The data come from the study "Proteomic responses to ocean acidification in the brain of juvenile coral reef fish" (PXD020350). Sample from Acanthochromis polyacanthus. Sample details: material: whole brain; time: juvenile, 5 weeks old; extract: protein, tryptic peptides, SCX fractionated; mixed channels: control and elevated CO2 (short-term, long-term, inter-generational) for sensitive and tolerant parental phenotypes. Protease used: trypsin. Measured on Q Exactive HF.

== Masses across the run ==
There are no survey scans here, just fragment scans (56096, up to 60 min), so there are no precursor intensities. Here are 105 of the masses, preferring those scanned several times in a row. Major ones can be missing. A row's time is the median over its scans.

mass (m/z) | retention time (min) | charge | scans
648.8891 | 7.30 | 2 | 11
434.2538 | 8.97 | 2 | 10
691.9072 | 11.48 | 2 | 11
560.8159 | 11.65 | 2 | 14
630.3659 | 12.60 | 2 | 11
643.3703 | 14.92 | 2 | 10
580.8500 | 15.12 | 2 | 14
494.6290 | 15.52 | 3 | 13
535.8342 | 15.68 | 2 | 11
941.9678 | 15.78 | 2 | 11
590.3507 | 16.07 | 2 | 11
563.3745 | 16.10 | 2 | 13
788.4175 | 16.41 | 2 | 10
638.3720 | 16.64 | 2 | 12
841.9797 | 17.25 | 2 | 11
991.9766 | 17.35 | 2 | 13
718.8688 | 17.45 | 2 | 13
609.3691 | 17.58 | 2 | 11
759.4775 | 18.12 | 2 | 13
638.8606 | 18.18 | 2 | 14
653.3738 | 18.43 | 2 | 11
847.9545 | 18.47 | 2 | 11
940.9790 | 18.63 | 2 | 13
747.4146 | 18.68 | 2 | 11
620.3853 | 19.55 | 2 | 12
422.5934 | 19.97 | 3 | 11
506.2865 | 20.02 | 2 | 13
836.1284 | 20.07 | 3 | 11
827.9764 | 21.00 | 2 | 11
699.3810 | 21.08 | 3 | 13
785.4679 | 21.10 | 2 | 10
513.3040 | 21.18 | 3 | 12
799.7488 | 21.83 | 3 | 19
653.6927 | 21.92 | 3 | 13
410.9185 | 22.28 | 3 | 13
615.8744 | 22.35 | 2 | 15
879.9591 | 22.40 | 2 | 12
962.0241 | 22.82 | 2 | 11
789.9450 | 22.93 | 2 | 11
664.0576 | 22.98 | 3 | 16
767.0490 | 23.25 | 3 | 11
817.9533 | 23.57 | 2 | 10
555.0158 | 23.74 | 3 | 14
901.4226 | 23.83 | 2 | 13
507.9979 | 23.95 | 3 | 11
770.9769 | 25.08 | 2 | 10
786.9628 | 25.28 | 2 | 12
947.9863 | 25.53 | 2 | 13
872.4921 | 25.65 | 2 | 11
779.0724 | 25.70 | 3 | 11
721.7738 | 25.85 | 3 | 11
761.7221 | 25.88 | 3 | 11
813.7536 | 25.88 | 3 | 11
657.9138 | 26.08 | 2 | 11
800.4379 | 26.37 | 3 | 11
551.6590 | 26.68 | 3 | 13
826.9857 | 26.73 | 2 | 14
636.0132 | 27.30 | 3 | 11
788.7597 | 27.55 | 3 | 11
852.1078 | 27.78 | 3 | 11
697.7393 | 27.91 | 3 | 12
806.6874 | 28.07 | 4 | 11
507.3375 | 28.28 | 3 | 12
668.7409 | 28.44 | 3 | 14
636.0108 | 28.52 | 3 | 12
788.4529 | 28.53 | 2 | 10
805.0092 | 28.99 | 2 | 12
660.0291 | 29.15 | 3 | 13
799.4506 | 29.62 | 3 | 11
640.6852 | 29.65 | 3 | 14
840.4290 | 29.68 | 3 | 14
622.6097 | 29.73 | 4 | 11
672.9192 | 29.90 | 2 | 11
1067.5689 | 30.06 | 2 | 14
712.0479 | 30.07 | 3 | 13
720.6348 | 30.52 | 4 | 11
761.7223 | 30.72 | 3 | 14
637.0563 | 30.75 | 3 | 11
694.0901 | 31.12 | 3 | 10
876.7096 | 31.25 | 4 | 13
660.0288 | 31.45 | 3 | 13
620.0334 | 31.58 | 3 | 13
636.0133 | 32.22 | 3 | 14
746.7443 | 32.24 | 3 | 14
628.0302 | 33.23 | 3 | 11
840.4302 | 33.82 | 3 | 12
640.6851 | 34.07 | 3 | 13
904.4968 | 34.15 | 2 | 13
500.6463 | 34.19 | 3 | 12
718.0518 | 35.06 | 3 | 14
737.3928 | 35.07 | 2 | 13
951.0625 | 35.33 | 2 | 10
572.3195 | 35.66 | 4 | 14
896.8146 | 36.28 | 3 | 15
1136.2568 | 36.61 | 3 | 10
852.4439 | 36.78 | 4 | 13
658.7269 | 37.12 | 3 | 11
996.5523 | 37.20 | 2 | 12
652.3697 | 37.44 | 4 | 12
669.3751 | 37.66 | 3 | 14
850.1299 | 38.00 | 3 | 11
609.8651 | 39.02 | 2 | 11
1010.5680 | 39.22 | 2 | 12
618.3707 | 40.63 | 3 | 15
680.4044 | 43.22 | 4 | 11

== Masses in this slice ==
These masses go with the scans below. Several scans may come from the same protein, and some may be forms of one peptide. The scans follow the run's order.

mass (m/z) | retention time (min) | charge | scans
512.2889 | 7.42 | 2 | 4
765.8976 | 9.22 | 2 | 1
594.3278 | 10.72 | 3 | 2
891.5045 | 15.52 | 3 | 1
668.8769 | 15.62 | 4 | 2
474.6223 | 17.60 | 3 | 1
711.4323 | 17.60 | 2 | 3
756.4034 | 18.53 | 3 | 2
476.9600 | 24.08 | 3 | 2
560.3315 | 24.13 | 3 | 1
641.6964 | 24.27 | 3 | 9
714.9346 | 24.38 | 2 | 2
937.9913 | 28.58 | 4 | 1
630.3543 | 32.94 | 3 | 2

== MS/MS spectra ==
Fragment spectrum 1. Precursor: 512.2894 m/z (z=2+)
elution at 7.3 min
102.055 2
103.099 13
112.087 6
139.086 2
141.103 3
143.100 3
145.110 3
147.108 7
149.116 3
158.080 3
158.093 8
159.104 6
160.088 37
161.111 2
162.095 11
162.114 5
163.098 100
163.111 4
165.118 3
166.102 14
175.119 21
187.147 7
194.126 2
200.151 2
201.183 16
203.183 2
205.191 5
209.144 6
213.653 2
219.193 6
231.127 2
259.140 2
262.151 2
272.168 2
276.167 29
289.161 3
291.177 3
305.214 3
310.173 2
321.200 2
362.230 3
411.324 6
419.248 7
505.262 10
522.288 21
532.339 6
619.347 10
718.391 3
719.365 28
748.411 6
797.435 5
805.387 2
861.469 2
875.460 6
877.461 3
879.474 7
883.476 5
Candidate: (itraq8)-GGISETR (medium) / (itraq8)-GGLSETR (very low)
From: Erythrocyte membrane protein band 4.1 like 3 (EPB41L3, A0A3Q1FSH0)
Fragment matches (top candidate):
102.06  imm(E)
112.09  imm(R-NH3)
158.09  y1-NH3
175.12  y1
259.14  y2-NH3
276.17  y2
305.21  intact tag
362.23  b1
419.25  b2
532.34  b3
748.41  b5

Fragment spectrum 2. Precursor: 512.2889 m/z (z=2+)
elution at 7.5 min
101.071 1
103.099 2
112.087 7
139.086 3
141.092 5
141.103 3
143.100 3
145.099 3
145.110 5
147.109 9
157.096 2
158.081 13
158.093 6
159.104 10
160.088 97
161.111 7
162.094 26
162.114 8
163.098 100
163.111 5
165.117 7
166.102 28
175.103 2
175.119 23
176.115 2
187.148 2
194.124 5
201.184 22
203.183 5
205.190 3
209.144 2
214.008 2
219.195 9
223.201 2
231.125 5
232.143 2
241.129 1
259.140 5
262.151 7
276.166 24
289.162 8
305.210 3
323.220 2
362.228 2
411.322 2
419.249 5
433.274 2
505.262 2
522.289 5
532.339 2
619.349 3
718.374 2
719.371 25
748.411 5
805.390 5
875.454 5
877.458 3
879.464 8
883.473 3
Candidate: (itraq8)-GGISETR (medium) / (itraq8)-GGLSETR (very low)
From: Erythrocyte membrane protein band 4.1 like 3 (EPB41L3, A0A3Q1FSH0)
Fragment matches (top candidate):
112.09  imm(R-NH3)
158.09  y1-NH3
175.12  y1
259.14  y2-NH3
276.17  y2
305.21  intact tag
362.23  b1
419.25  b2
532.34  b3
748.41  b5

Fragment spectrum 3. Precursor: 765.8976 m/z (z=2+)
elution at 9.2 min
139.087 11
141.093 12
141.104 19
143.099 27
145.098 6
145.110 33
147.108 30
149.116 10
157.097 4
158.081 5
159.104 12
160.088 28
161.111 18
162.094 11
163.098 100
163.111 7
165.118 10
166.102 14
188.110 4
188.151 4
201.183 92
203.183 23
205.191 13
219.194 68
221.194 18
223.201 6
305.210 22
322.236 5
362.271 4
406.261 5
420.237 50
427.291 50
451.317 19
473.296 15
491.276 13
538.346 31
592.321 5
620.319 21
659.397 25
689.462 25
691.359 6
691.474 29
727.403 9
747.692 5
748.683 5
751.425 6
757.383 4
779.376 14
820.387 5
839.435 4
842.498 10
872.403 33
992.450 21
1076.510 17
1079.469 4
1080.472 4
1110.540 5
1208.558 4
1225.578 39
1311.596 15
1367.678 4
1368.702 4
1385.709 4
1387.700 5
Candidate: (itraq8)-DAEAEGDSK(itraq8) via the M+1 peak (high)
From: Heparin binding growth factor (A0A3Q1FMZ3)
Fragment matches:
305.21  intact tag
420.24  b1
451.32  y1
491.28  b2
538.35  y2
592.32  a3
620.32  b3
691.36  b4
820.39  b5
839.44  y5
992.45  b7
1079.47  b8
1080.47  b8 isotope
1110.54  y8

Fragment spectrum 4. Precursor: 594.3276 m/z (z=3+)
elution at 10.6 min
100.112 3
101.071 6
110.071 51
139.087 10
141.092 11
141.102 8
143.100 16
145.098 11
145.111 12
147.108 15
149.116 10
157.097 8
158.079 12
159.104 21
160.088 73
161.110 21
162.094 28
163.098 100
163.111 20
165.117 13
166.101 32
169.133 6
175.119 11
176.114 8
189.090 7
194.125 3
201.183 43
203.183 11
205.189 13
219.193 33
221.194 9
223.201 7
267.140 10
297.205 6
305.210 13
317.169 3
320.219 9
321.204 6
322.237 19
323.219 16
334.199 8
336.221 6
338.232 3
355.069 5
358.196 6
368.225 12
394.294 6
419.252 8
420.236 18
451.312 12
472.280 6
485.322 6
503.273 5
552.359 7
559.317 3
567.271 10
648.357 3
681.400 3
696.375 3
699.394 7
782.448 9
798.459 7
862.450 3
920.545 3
Candidate: (itraq8)-DM(ox)PVVHTETK(itraq8) (fairly high)
From: Erythrocyte membrane protein band 4.1 like 3 (EPB41L3, A0A3Q1FSH0)
Fragment matches:
110.07  imm(H)
305.21  intact tag
420.24  b1
451.31  y1
503.27  b2-CH4SO
552.36  y2
567.27  b2
681.40  y3
699.39  b4-CH4SO
782.45  y4
798.46  b5-CH4SO
862.45  b5

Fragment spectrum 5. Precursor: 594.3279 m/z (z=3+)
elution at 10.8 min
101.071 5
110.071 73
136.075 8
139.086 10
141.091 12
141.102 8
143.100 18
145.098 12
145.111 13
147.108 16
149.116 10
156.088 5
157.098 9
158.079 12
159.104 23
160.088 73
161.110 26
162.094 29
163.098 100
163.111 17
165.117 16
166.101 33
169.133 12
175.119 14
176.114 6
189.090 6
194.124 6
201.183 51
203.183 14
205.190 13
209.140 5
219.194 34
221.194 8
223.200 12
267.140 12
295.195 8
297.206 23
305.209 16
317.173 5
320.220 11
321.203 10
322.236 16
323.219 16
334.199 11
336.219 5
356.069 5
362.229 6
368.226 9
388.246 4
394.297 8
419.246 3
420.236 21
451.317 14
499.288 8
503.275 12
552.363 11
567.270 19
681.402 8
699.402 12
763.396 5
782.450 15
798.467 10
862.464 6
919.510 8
Same precursor as scan 4 and at about the same time. The peaks in common include scan 4's b1, b2, b5, y1, y2, y3 and y4.
Candidate: (itraq8)-DM(ox)PVVHTETK(itraq8) (high)
From: Erythrocyte membrane protein band 4.1 like 3 (EPB41L3, A0A3Q1FSH0)
Fragment matches:
110.07  imm(H)
305.21  intact tag
420.24  b1
451.32  y1
503.28  b2-CH4SO
552.36  y2
567.27  b2
681.40  y3
763.40  b4
782.45  y4
798.47  b5-CH4SO
862.46  b5
919.51  y5

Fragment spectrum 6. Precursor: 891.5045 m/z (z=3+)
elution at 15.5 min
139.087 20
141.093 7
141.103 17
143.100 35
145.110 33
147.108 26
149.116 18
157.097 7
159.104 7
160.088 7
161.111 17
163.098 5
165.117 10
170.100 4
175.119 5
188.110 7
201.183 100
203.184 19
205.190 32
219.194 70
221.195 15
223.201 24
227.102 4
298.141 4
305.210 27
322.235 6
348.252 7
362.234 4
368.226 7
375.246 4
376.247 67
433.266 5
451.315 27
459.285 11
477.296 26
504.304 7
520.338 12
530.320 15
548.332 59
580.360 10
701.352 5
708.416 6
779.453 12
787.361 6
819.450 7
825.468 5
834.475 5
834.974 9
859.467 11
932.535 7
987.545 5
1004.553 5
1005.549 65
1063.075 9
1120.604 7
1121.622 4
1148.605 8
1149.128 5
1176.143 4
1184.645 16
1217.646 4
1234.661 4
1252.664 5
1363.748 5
Candidate: (itraq8)-ATAPSSLSESK(itraq8)PEAQEK(itraq8) (fairly high)
From: Heparin binding growth factor (A0A3Q1FMZ3)
Fragment matches:
298.14  internal-PEA
305.21  intact tag
348.25  a1
376.25  b1
451.32  y1
459.29  b2-H2O
477.30  b2
520.34  a3
530.32  b3-H2O
548.33  b3
580.36  y2
708.42  y3
779.45  y4
819.45  b6
825.47  b11-H2O^2
834.48  b11^2
834.97  b11^2 isotope
932.54  b7
987.55  y6-H2O
1005.55  y6
1063.08  y14^2
1120.60  a9
1148.61  b9
1149.13  y16^2

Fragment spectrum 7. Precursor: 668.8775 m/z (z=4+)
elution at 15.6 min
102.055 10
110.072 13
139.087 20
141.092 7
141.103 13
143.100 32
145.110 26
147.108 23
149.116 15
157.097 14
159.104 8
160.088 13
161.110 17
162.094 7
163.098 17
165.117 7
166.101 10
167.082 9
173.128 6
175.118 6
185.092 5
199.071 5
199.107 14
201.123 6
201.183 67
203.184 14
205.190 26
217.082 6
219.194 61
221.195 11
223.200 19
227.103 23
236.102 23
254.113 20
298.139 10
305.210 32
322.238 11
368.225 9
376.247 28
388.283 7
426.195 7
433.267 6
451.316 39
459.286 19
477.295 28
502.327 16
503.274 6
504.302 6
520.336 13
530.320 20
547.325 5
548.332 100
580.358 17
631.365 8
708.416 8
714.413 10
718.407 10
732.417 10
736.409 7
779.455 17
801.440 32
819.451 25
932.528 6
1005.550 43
Same neutral mass as scan 6, in a different charge state and at about the same time. Shared peaks include scan 6's b3, b6, b7, y1, y2, y3, y4 and y6.
Candidate: (itraq8)-ATAPSSLSESK(itraq8)PEAQEK(itraq8) (high)
From: Heparin binding growth factor (A0A3Q1FMZ3)
Fragment matches:
102.06  imm(E)
298.14  internal-PEA
305.21  intact tag
376.25  b1
426.20  internal-PEAQ
451.32  y1
459.29  b2-H2O
477.30  b2
503.27  y6^2
520.34  a3
530.32  b3-H2O
548.33  b3
580.36  y2
708.42  y3
714.41  b5-H2O
732.42  b5
736.41  internal-SESK(itraq8)
779.46  y4
801.44  b6-H2O
819.45  b6
932.53  b7
1005.55  y6

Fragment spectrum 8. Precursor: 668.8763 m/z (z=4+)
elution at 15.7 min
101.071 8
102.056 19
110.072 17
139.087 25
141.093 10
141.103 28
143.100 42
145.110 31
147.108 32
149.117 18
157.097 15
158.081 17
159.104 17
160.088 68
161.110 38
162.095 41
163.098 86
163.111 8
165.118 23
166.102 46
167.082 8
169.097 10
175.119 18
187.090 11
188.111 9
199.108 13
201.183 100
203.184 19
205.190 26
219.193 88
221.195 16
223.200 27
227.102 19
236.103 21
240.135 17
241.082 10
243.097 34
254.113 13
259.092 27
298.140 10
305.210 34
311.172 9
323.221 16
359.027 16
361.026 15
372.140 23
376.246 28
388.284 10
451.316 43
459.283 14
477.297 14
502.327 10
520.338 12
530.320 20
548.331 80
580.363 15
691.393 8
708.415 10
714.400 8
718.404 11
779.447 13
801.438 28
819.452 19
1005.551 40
The same precursor as scan 7 and at about the same time. Recurring here: that scan's b2, b3, b6, y1, y2, y3, y4 and y6.
Candidate: (itraq8)-ATAPSSLSESK(itraq8)PEAQEK(itraq8) (high)
From: Heparin binding growth factor (A0A3Q1FMZ3)
Fragment matches:
101.07  imm(Q)
102.06  imm(E)
298.14  internal-PEA
305.21  intact tag
376.25  b1
451.32  y1
459.28  b2-H2O
477.30  b2
520.34  a3
530.32  b3-H2O
548.33  b3
580.36  y2
691.39  y3-NH3
708.42  y3
714.40  b5-H2O
779.45  y4
801.44  b6-H2O
819.45  b6
1005.55  y6

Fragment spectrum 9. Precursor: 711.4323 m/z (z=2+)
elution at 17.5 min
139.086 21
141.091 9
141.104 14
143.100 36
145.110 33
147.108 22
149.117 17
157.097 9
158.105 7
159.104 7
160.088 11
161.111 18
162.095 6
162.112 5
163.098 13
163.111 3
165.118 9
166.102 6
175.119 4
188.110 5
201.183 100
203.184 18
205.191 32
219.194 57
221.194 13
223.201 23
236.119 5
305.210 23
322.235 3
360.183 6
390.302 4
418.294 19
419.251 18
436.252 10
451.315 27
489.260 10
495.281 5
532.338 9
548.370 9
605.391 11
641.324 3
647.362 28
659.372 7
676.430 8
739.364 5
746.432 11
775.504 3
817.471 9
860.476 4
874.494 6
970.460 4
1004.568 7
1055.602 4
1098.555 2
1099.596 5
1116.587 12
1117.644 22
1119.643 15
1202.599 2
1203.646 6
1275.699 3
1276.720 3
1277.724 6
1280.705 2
Candidate: (itraq8)-LNDVAGPK(itraq8) (high)
From: Heparin binding growth factor (A0A3Q1FMZ3)
Fragment matches:
305.21  intact tag
390.30  a1
418.29  b1
451.32  y1
532.34  b2
548.37  y2
605.39  y3
647.36  b3
676.43  y4
746.43  b4
775.50  y5
817.47  b5
874.49  b6
1004.57  y7

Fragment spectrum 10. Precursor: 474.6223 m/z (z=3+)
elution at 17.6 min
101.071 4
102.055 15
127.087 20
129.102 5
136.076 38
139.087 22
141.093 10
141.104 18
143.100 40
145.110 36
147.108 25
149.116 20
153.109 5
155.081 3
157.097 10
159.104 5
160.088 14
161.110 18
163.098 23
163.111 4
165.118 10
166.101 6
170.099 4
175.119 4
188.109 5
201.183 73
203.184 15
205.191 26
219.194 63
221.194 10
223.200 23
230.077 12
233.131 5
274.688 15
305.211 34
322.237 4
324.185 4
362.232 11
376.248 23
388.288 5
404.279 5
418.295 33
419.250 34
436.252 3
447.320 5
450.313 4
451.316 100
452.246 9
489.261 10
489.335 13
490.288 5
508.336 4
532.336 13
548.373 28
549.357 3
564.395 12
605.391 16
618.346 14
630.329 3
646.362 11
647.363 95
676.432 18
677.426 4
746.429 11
Same neutral mass as scan 9, in a different charge state and at about the same time. Shared peaks include scan 9's b1, b2, b3, b4, y1, y2, y3 and y4.
Candidate: (itraq8)-LNDVAGPK(itraq8) (high)
From: Heparin binding growth factor (A0A3Q1FMZ3)
Fragment matches:
274.69  y2^2
305.21  intact tag
418.30  b1
451.32  y1
532.34  b2
548.37  y2
605.39  y3
647.36  b3
676.43  y4
746.43  b4

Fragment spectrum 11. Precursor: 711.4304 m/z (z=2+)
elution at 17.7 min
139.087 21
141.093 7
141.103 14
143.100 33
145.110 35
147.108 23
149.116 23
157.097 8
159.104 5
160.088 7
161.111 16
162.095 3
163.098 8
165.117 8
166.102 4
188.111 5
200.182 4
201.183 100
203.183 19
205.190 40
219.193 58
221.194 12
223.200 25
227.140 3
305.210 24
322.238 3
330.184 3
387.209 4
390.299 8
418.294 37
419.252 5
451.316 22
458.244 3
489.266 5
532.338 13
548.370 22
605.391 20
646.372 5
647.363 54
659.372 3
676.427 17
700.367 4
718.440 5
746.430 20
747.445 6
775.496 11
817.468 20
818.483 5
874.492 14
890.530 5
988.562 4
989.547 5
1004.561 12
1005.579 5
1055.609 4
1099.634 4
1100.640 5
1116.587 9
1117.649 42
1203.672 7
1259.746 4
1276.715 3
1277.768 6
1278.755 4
The same neutral mass as scan 10, in a different charge state and at about the same time. Recurring here: scan 10's b1, b2, b3, b4, y1, y2, y3 and y4.
Candidate: (itraq8)-LNDVAGPK(itraq8) (high)
From: Heparin binding growth factor (A0A3Q1FMZ3)
Fragment matches:
305.21  intact tag
390.30  a1
418.29  b1
451.32  y1
532.34  b2
548.37  y2
605.39  y3
647.36  b3
676.43  y4
718.44  a4
746.43  b4
775.50  y5
817.47  b5
874.49  b6
1004.56  y7

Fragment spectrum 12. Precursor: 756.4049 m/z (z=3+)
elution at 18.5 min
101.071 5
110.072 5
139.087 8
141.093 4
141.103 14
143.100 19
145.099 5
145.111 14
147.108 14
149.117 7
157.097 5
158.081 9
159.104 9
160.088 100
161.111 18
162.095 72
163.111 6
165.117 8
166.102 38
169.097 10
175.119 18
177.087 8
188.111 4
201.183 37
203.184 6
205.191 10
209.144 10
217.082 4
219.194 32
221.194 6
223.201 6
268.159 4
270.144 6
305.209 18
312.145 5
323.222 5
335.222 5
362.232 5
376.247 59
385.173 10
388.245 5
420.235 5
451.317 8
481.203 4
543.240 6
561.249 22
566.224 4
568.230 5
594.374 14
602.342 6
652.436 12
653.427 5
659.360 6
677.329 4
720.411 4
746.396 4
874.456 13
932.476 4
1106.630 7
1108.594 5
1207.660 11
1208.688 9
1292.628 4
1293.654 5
Candidate: (itraq8)-APEGSQLTADK(itraq8)PATDSA (high)
From: Heparin binding growth factor (A0A3Q1FMZ3)
Fragment matches:
101.07  imm(Q)
177.09  y2
305.21  intact tag
376.25  b1
543.24  y6-H2O
561.25  y6
602.34  b3
659.36  b4
746.40  b5
874.46  b6
1108.59  y8

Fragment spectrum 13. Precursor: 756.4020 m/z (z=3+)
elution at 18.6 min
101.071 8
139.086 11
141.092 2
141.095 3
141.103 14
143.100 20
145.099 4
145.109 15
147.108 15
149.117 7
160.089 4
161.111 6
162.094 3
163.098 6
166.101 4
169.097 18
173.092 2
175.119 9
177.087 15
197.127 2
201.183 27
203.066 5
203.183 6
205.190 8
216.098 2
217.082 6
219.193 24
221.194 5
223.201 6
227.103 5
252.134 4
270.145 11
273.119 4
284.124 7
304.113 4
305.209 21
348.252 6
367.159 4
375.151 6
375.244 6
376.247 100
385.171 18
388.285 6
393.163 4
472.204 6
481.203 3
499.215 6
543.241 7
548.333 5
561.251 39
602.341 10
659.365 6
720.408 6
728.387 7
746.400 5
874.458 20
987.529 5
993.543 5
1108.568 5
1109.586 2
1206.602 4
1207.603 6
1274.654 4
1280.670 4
Same precursor as scan 12 and at about the same time. Recurring here: scan 12's b1, b3, b4, b5, b6, y2 and y6.
Candidate: (itraq8)-APEGSQLTADK(itraq8)PATDSA (high)
From: Heparin binding growth factor (A0A3Q1FMZ3)
Fragment matches:
101.07  imm(Q)
141.10  internal-PA-CO
145.10  internal-TA-CO
169.10  internal-PA
173.09  internal-TA
177.09  y2
203.07  internal-DS
216.10  internal-SQ
217.08  internal-TD
227.10  internal-PE
252.13  internal-PAT-H2O
270.15  internal-PAT
273.12  internal-GSQ
284.12  internal-PEG
304.11  internal-TDS
348.25  a1
375.15  y4-H2O
376.25  b1
385.17  internal-PATD
393.16  y4
472.20  internal-PATDS
499.22  internal-PEGSQ
543.24  y6-H2O
548.33  internal-DK(itraq8)
561.25  y6
602.34  b3
659.37  b4
728.39  b5-H2O
746.40  b5
874.46  b6
987.53  b7
993.54  y7
1108.57  y8
1274.65  b10
1280.67  y10

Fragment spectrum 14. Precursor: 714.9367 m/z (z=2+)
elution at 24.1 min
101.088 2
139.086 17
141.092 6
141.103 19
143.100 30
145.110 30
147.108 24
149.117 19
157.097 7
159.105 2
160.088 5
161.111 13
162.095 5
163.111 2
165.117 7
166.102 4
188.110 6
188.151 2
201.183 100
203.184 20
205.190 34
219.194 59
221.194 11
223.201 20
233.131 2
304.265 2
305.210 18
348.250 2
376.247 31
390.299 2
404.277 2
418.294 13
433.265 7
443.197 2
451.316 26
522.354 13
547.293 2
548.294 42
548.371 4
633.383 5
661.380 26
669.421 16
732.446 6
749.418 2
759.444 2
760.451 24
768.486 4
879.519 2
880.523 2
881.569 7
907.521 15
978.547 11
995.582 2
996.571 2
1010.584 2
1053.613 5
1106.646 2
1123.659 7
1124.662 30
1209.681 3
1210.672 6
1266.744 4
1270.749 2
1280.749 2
Candidate: (itraq8)-AGDLVFAK(itraq8) (high)
From: a variant or close relative of Heparin binding growth factor (A0A3Q1FMZ3)
Fragment matches:
305.21  intact tag
348.25  a1
376.25  b1
433.27  b2
451.32  y1
522.35  y2
548.29  b3
633.38  a4
661.38  b4
669.42  y3
732.45  a5
760.45  b5
768.49  y4
879.52  a6
880.52  a6 isotope
881.57  y5
907.52  b6
978.55  b7
1053.61  y7

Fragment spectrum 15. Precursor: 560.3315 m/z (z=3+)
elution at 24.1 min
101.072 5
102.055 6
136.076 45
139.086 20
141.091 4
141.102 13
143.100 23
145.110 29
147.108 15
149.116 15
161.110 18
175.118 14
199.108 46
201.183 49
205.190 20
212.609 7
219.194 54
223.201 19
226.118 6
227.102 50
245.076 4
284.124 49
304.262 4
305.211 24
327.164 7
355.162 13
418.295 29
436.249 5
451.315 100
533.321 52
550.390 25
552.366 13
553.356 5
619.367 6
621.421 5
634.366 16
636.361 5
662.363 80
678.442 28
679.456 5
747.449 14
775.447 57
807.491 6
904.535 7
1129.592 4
Candidate: (itraq8)-IDELPEGAVK(itraq8) (high)
From: Heparin binding growth factor (A0A3Q1FMZ3)
Fragment matches:
102.06  imm(E)
199.11  internal-PE-CO
227.10  internal-PE
245.08  internal-DE
284.12  internal-PEG
305.21  intact tag
355.16  internal-PEGA
418.30  b1
451.32  y1
533.32  b2
550.39  y2
621.42  y3
634.37  a3
662.36  b3
678.44  y4
747.45  a4
775.45  b4
807.49  y5
904.54  y6
1129.59  b8

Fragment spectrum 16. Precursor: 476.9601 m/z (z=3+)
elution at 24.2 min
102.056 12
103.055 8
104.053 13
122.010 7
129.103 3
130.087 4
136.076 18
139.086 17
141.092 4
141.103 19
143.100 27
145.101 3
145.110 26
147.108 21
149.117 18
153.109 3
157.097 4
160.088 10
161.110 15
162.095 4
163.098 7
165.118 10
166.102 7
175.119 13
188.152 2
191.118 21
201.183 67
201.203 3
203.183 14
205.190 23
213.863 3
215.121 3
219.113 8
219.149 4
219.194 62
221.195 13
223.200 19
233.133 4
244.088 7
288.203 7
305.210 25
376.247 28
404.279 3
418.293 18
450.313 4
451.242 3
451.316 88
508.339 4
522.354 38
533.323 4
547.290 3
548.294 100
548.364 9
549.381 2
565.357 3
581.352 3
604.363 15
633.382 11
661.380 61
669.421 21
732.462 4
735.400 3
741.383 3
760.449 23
Same neutral mass as scan 14, in a different charge state and at about the same time. The peaks in common include that scan's b1, b3, b4, b5, y1, y2 and y3.
Candidate: (itraq8)-AGDLVFAK(itraq8) (high)
From: a variant or close relative of Heparin binding growth factor (A0A3Q1FMZ3)
Fragment matches:
305.21  intact tag
376.25  b1
451.32  y1
522.35  y2
548.29  b3
633.38  a4
661.38  b4
669.42  y3
760.45  b5

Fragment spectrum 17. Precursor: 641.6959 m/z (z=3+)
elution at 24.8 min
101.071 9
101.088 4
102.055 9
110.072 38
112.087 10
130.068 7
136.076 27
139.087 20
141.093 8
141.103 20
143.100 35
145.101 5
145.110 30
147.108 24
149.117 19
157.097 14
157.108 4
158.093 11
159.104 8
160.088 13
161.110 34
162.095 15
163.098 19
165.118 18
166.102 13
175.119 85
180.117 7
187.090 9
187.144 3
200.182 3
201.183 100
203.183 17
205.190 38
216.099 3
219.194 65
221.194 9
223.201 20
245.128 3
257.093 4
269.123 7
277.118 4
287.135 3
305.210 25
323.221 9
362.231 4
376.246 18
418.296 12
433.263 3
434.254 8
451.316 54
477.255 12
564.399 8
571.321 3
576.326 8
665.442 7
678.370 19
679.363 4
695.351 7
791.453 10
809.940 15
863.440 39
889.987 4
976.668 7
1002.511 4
Candidate: (itraq8)-ASSQIIRPAPFFER (fairly high)
From: Erythrocyte membrane protein band 4.1 like 3 (EPB41L3, A0A3Q1FSH0)
Fragment matches:
101.07  imm(Q)
102.06  imm(E)
112.09  imm(R-NH3)
157.11  y1-H2O
158.09  y1-NH3
175.12  y1
287.14  y2-NH3
305.21  intact tag
376.25  b1
678.37  b4
695.35  y5
791.45  b5
863.44  y7
1002.51  y8-NH3

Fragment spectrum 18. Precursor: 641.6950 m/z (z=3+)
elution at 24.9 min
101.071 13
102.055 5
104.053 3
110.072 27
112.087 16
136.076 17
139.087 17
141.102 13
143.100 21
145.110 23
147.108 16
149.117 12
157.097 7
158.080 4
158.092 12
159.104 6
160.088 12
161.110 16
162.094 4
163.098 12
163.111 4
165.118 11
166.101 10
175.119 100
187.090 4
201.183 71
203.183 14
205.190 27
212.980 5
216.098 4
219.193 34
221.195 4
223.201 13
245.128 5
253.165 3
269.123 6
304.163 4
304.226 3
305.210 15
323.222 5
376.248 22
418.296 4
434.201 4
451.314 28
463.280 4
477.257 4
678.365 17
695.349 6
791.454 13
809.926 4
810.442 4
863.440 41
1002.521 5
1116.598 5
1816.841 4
The same precursor as scan 17 and at about the same time. Shared peaks include scan 17's b1, b4, b5, y1, y5 and y7.
Candidate: (itraq8)-ASSQIIRPAPFFER (high)
From: Erythrocyte membrane protein band 4.1 like 3 (EPB41L3, A0A3Q1FSH0)
Fragment matches:
101.07  imm(Q)
102.06  imm(E)
112.09  imm(R-NH3)
158.09  y1-NH3
175.12  y1
304.16  y2
305.21  intact tag
376.25  b1
434.20  y3-NH3
463.28  b2
678.37  b4
695.35  y5
791.45  b5
863.44  y7
1002.52  y8-NH3

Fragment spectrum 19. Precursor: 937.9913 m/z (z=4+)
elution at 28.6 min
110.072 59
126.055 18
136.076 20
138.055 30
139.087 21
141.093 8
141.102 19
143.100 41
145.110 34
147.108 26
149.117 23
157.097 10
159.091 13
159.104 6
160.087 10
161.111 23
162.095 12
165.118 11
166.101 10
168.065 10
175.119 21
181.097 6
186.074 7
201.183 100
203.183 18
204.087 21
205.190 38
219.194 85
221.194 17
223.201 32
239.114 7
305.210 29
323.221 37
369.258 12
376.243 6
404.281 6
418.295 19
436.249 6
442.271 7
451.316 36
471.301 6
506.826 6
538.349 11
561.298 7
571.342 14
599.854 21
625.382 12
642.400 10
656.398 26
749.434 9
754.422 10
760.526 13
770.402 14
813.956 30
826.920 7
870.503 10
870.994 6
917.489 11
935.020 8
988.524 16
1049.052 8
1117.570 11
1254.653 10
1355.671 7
Candidate: (itraq8)-K(itraq8)GFAEGLWEIENNPTVTHEAYESSK(itraq8) (high)
From: Heparin binding growth factor (A0A3Q1FMZ3)
Fragment matches:
110.07  imm(H)
136.08  imm(Y)
159.09  imm(W)
305.21  intact tag
369.26  b1^2
451.32  y1
471.30  b3^2
506.83  b4^2
538.35  y2
571.34  b5^2
599.85  b6^2
625.38  y3
656.40  b7^2
749.43  b8^2
754.42  y4
813.96  b9^2
826.92  y12^2
870.50  b10^2
917.49  y5
935.02  b11^2
988.52  y6
1049.05  b13^2
1117.57  y7
1355.67  y9

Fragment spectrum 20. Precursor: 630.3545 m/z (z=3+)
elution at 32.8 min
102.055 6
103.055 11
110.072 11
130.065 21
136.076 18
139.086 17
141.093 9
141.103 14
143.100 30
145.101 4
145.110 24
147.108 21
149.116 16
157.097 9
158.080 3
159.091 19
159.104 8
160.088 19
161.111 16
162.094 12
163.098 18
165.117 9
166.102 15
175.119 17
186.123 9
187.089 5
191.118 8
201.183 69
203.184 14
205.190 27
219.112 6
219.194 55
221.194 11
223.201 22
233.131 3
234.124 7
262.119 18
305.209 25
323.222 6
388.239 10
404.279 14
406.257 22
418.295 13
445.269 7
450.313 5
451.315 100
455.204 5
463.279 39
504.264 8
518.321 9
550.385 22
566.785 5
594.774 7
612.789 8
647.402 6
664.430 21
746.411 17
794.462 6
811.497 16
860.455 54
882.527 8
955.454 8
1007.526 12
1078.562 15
Candidate: (itraq8)-TGPWNFAFNVK(itraq8) (high)
From: Erythrocyte membrane protein band 4.1 like 3 (EPB41L3, A0A3Q1FSH0)
Fragment matches:
159.09  imm(W)
305.21  intact tag
406.26  b1
445.27  b2-H2O
451.32  y1
455.20  internal-GPWN
463.28  b2
550.39  y2
647.40  y3-NH3
664.43  y3
746.41  b4
794.46  y4-NH3
811.50  y4
860.46  b5
882.53  y5
1007.53  b6
1078.56  b7

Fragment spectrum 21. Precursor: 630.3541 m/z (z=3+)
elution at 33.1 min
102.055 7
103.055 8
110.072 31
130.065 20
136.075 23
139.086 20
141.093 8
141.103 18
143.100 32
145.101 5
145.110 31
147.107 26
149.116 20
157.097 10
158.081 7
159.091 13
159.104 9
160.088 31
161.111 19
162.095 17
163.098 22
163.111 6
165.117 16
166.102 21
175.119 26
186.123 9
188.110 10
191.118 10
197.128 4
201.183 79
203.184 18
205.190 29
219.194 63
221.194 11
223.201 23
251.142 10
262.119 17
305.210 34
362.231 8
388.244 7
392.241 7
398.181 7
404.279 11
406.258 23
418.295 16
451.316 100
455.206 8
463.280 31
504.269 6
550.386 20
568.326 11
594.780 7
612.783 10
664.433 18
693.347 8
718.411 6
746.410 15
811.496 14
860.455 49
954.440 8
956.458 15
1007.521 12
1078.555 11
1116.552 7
The same precursor as scan 20 and at about the same time. Shared peaks include that scan's b4, b5, b6, b7, y1, y2, y3 and y4.
Candidate: (itraq8)-TGPWNFAFNVK(itraq8) (high)
From: Erythrocyte membrane protein band 4.1 like 3 (EPB41L3, A0A3Q1FSH0)
Fragment matches:
159.09  imm(W)
305.21  intact tag
398.18  internal-PWN
406.26  b1
451.32  y1
463.28  b2
550.39  y2
664.43  y3
718.41  a4
746.41  b4
811.50  y4
860.46  b5
1007.52  b6
1078.56  b7

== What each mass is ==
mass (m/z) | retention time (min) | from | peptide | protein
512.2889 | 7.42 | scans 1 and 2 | (itraq8)-GGISETR (I or L uncertain) | EPB41L3
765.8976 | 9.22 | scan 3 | (itraq8)-DAEAEGDSK(itraq8) via the M+1 peak | Heparin binding growth factor (A0A3Q1FMZ3)
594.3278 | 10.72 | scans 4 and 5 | (itraq8)-DM(ox)PVVHTETK(itraq8) | EPB41L3
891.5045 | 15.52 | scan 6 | (itraq8)-ATAPSSLSESK(itraq8)PEAQEK(itraq8) | Heparin binding growth factor (A0A3Q1FMZ3)
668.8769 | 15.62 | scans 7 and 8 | (itraq8)-ATAPSSLSESK(itraq8)PEAQEK(itraq8) | Heparin binding growth factor (A0A3Q1FMZ3)
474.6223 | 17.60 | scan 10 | (itraq8)-LNDVAGPK(itraq8) | Heparin binding growth factor (A0A3Q1FMZ3)
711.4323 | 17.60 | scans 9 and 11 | (itraq8)-LNDVAGPK(itraq8) | Heparin binding growth factor (A0A3Q1FMZ3)
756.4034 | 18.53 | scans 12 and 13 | (itraq8)-APEGSQLTADK(itraq8)PATDSA | Heparin binding growth factor (A0A3Q1FMZ3)
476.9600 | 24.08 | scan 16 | (itraq8)-AGDLVFAK(itraq8) | a variant or close relative of Heparin binding growth factor (A0A3Q1FMZ3)
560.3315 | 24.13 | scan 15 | (itraq8)-IDELPEGAVK(itraq8) | Heparin binding growth factor (A0A3Q1FMZ3)
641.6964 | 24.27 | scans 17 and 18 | (itraq8)-ASSQIIRPAPFFER | EPB41L3
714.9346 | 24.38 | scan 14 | (itraq8)-AGDLVFAK(itraq8) | a variant or close relative of Heparin binding growth factor (A0A3Q1FMZ3)
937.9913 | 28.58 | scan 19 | (itraq8)-K(itraq8)GFAEGLWEIENNPTVTHEAYESSK(itraq8) | Heparin binding growth factor (A0A3Q1FMZ3)
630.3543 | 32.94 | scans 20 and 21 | (itraq8)-TGPWNFAFNVK(itraq8) | EPB41L3

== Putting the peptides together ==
- Scans 1, 2, 4, 5, 17, 18, 20 and 21: 4 peptides of Erythrocyte membrane protein band 4.1 like 3 (EPB41L3, A0A3Q1FSH0). These scans cover residues 160-170, 417-430, 1106-1115 and 1160-1166 of its 1219 residues.
- Scans 3, 6, 7, 8, 9, 10, 11, 12, 13, 14, 15, 16 and 19: 7 peptides of Heparin binding growth factor (A0A3Q1FMZ3) or of its close relatives.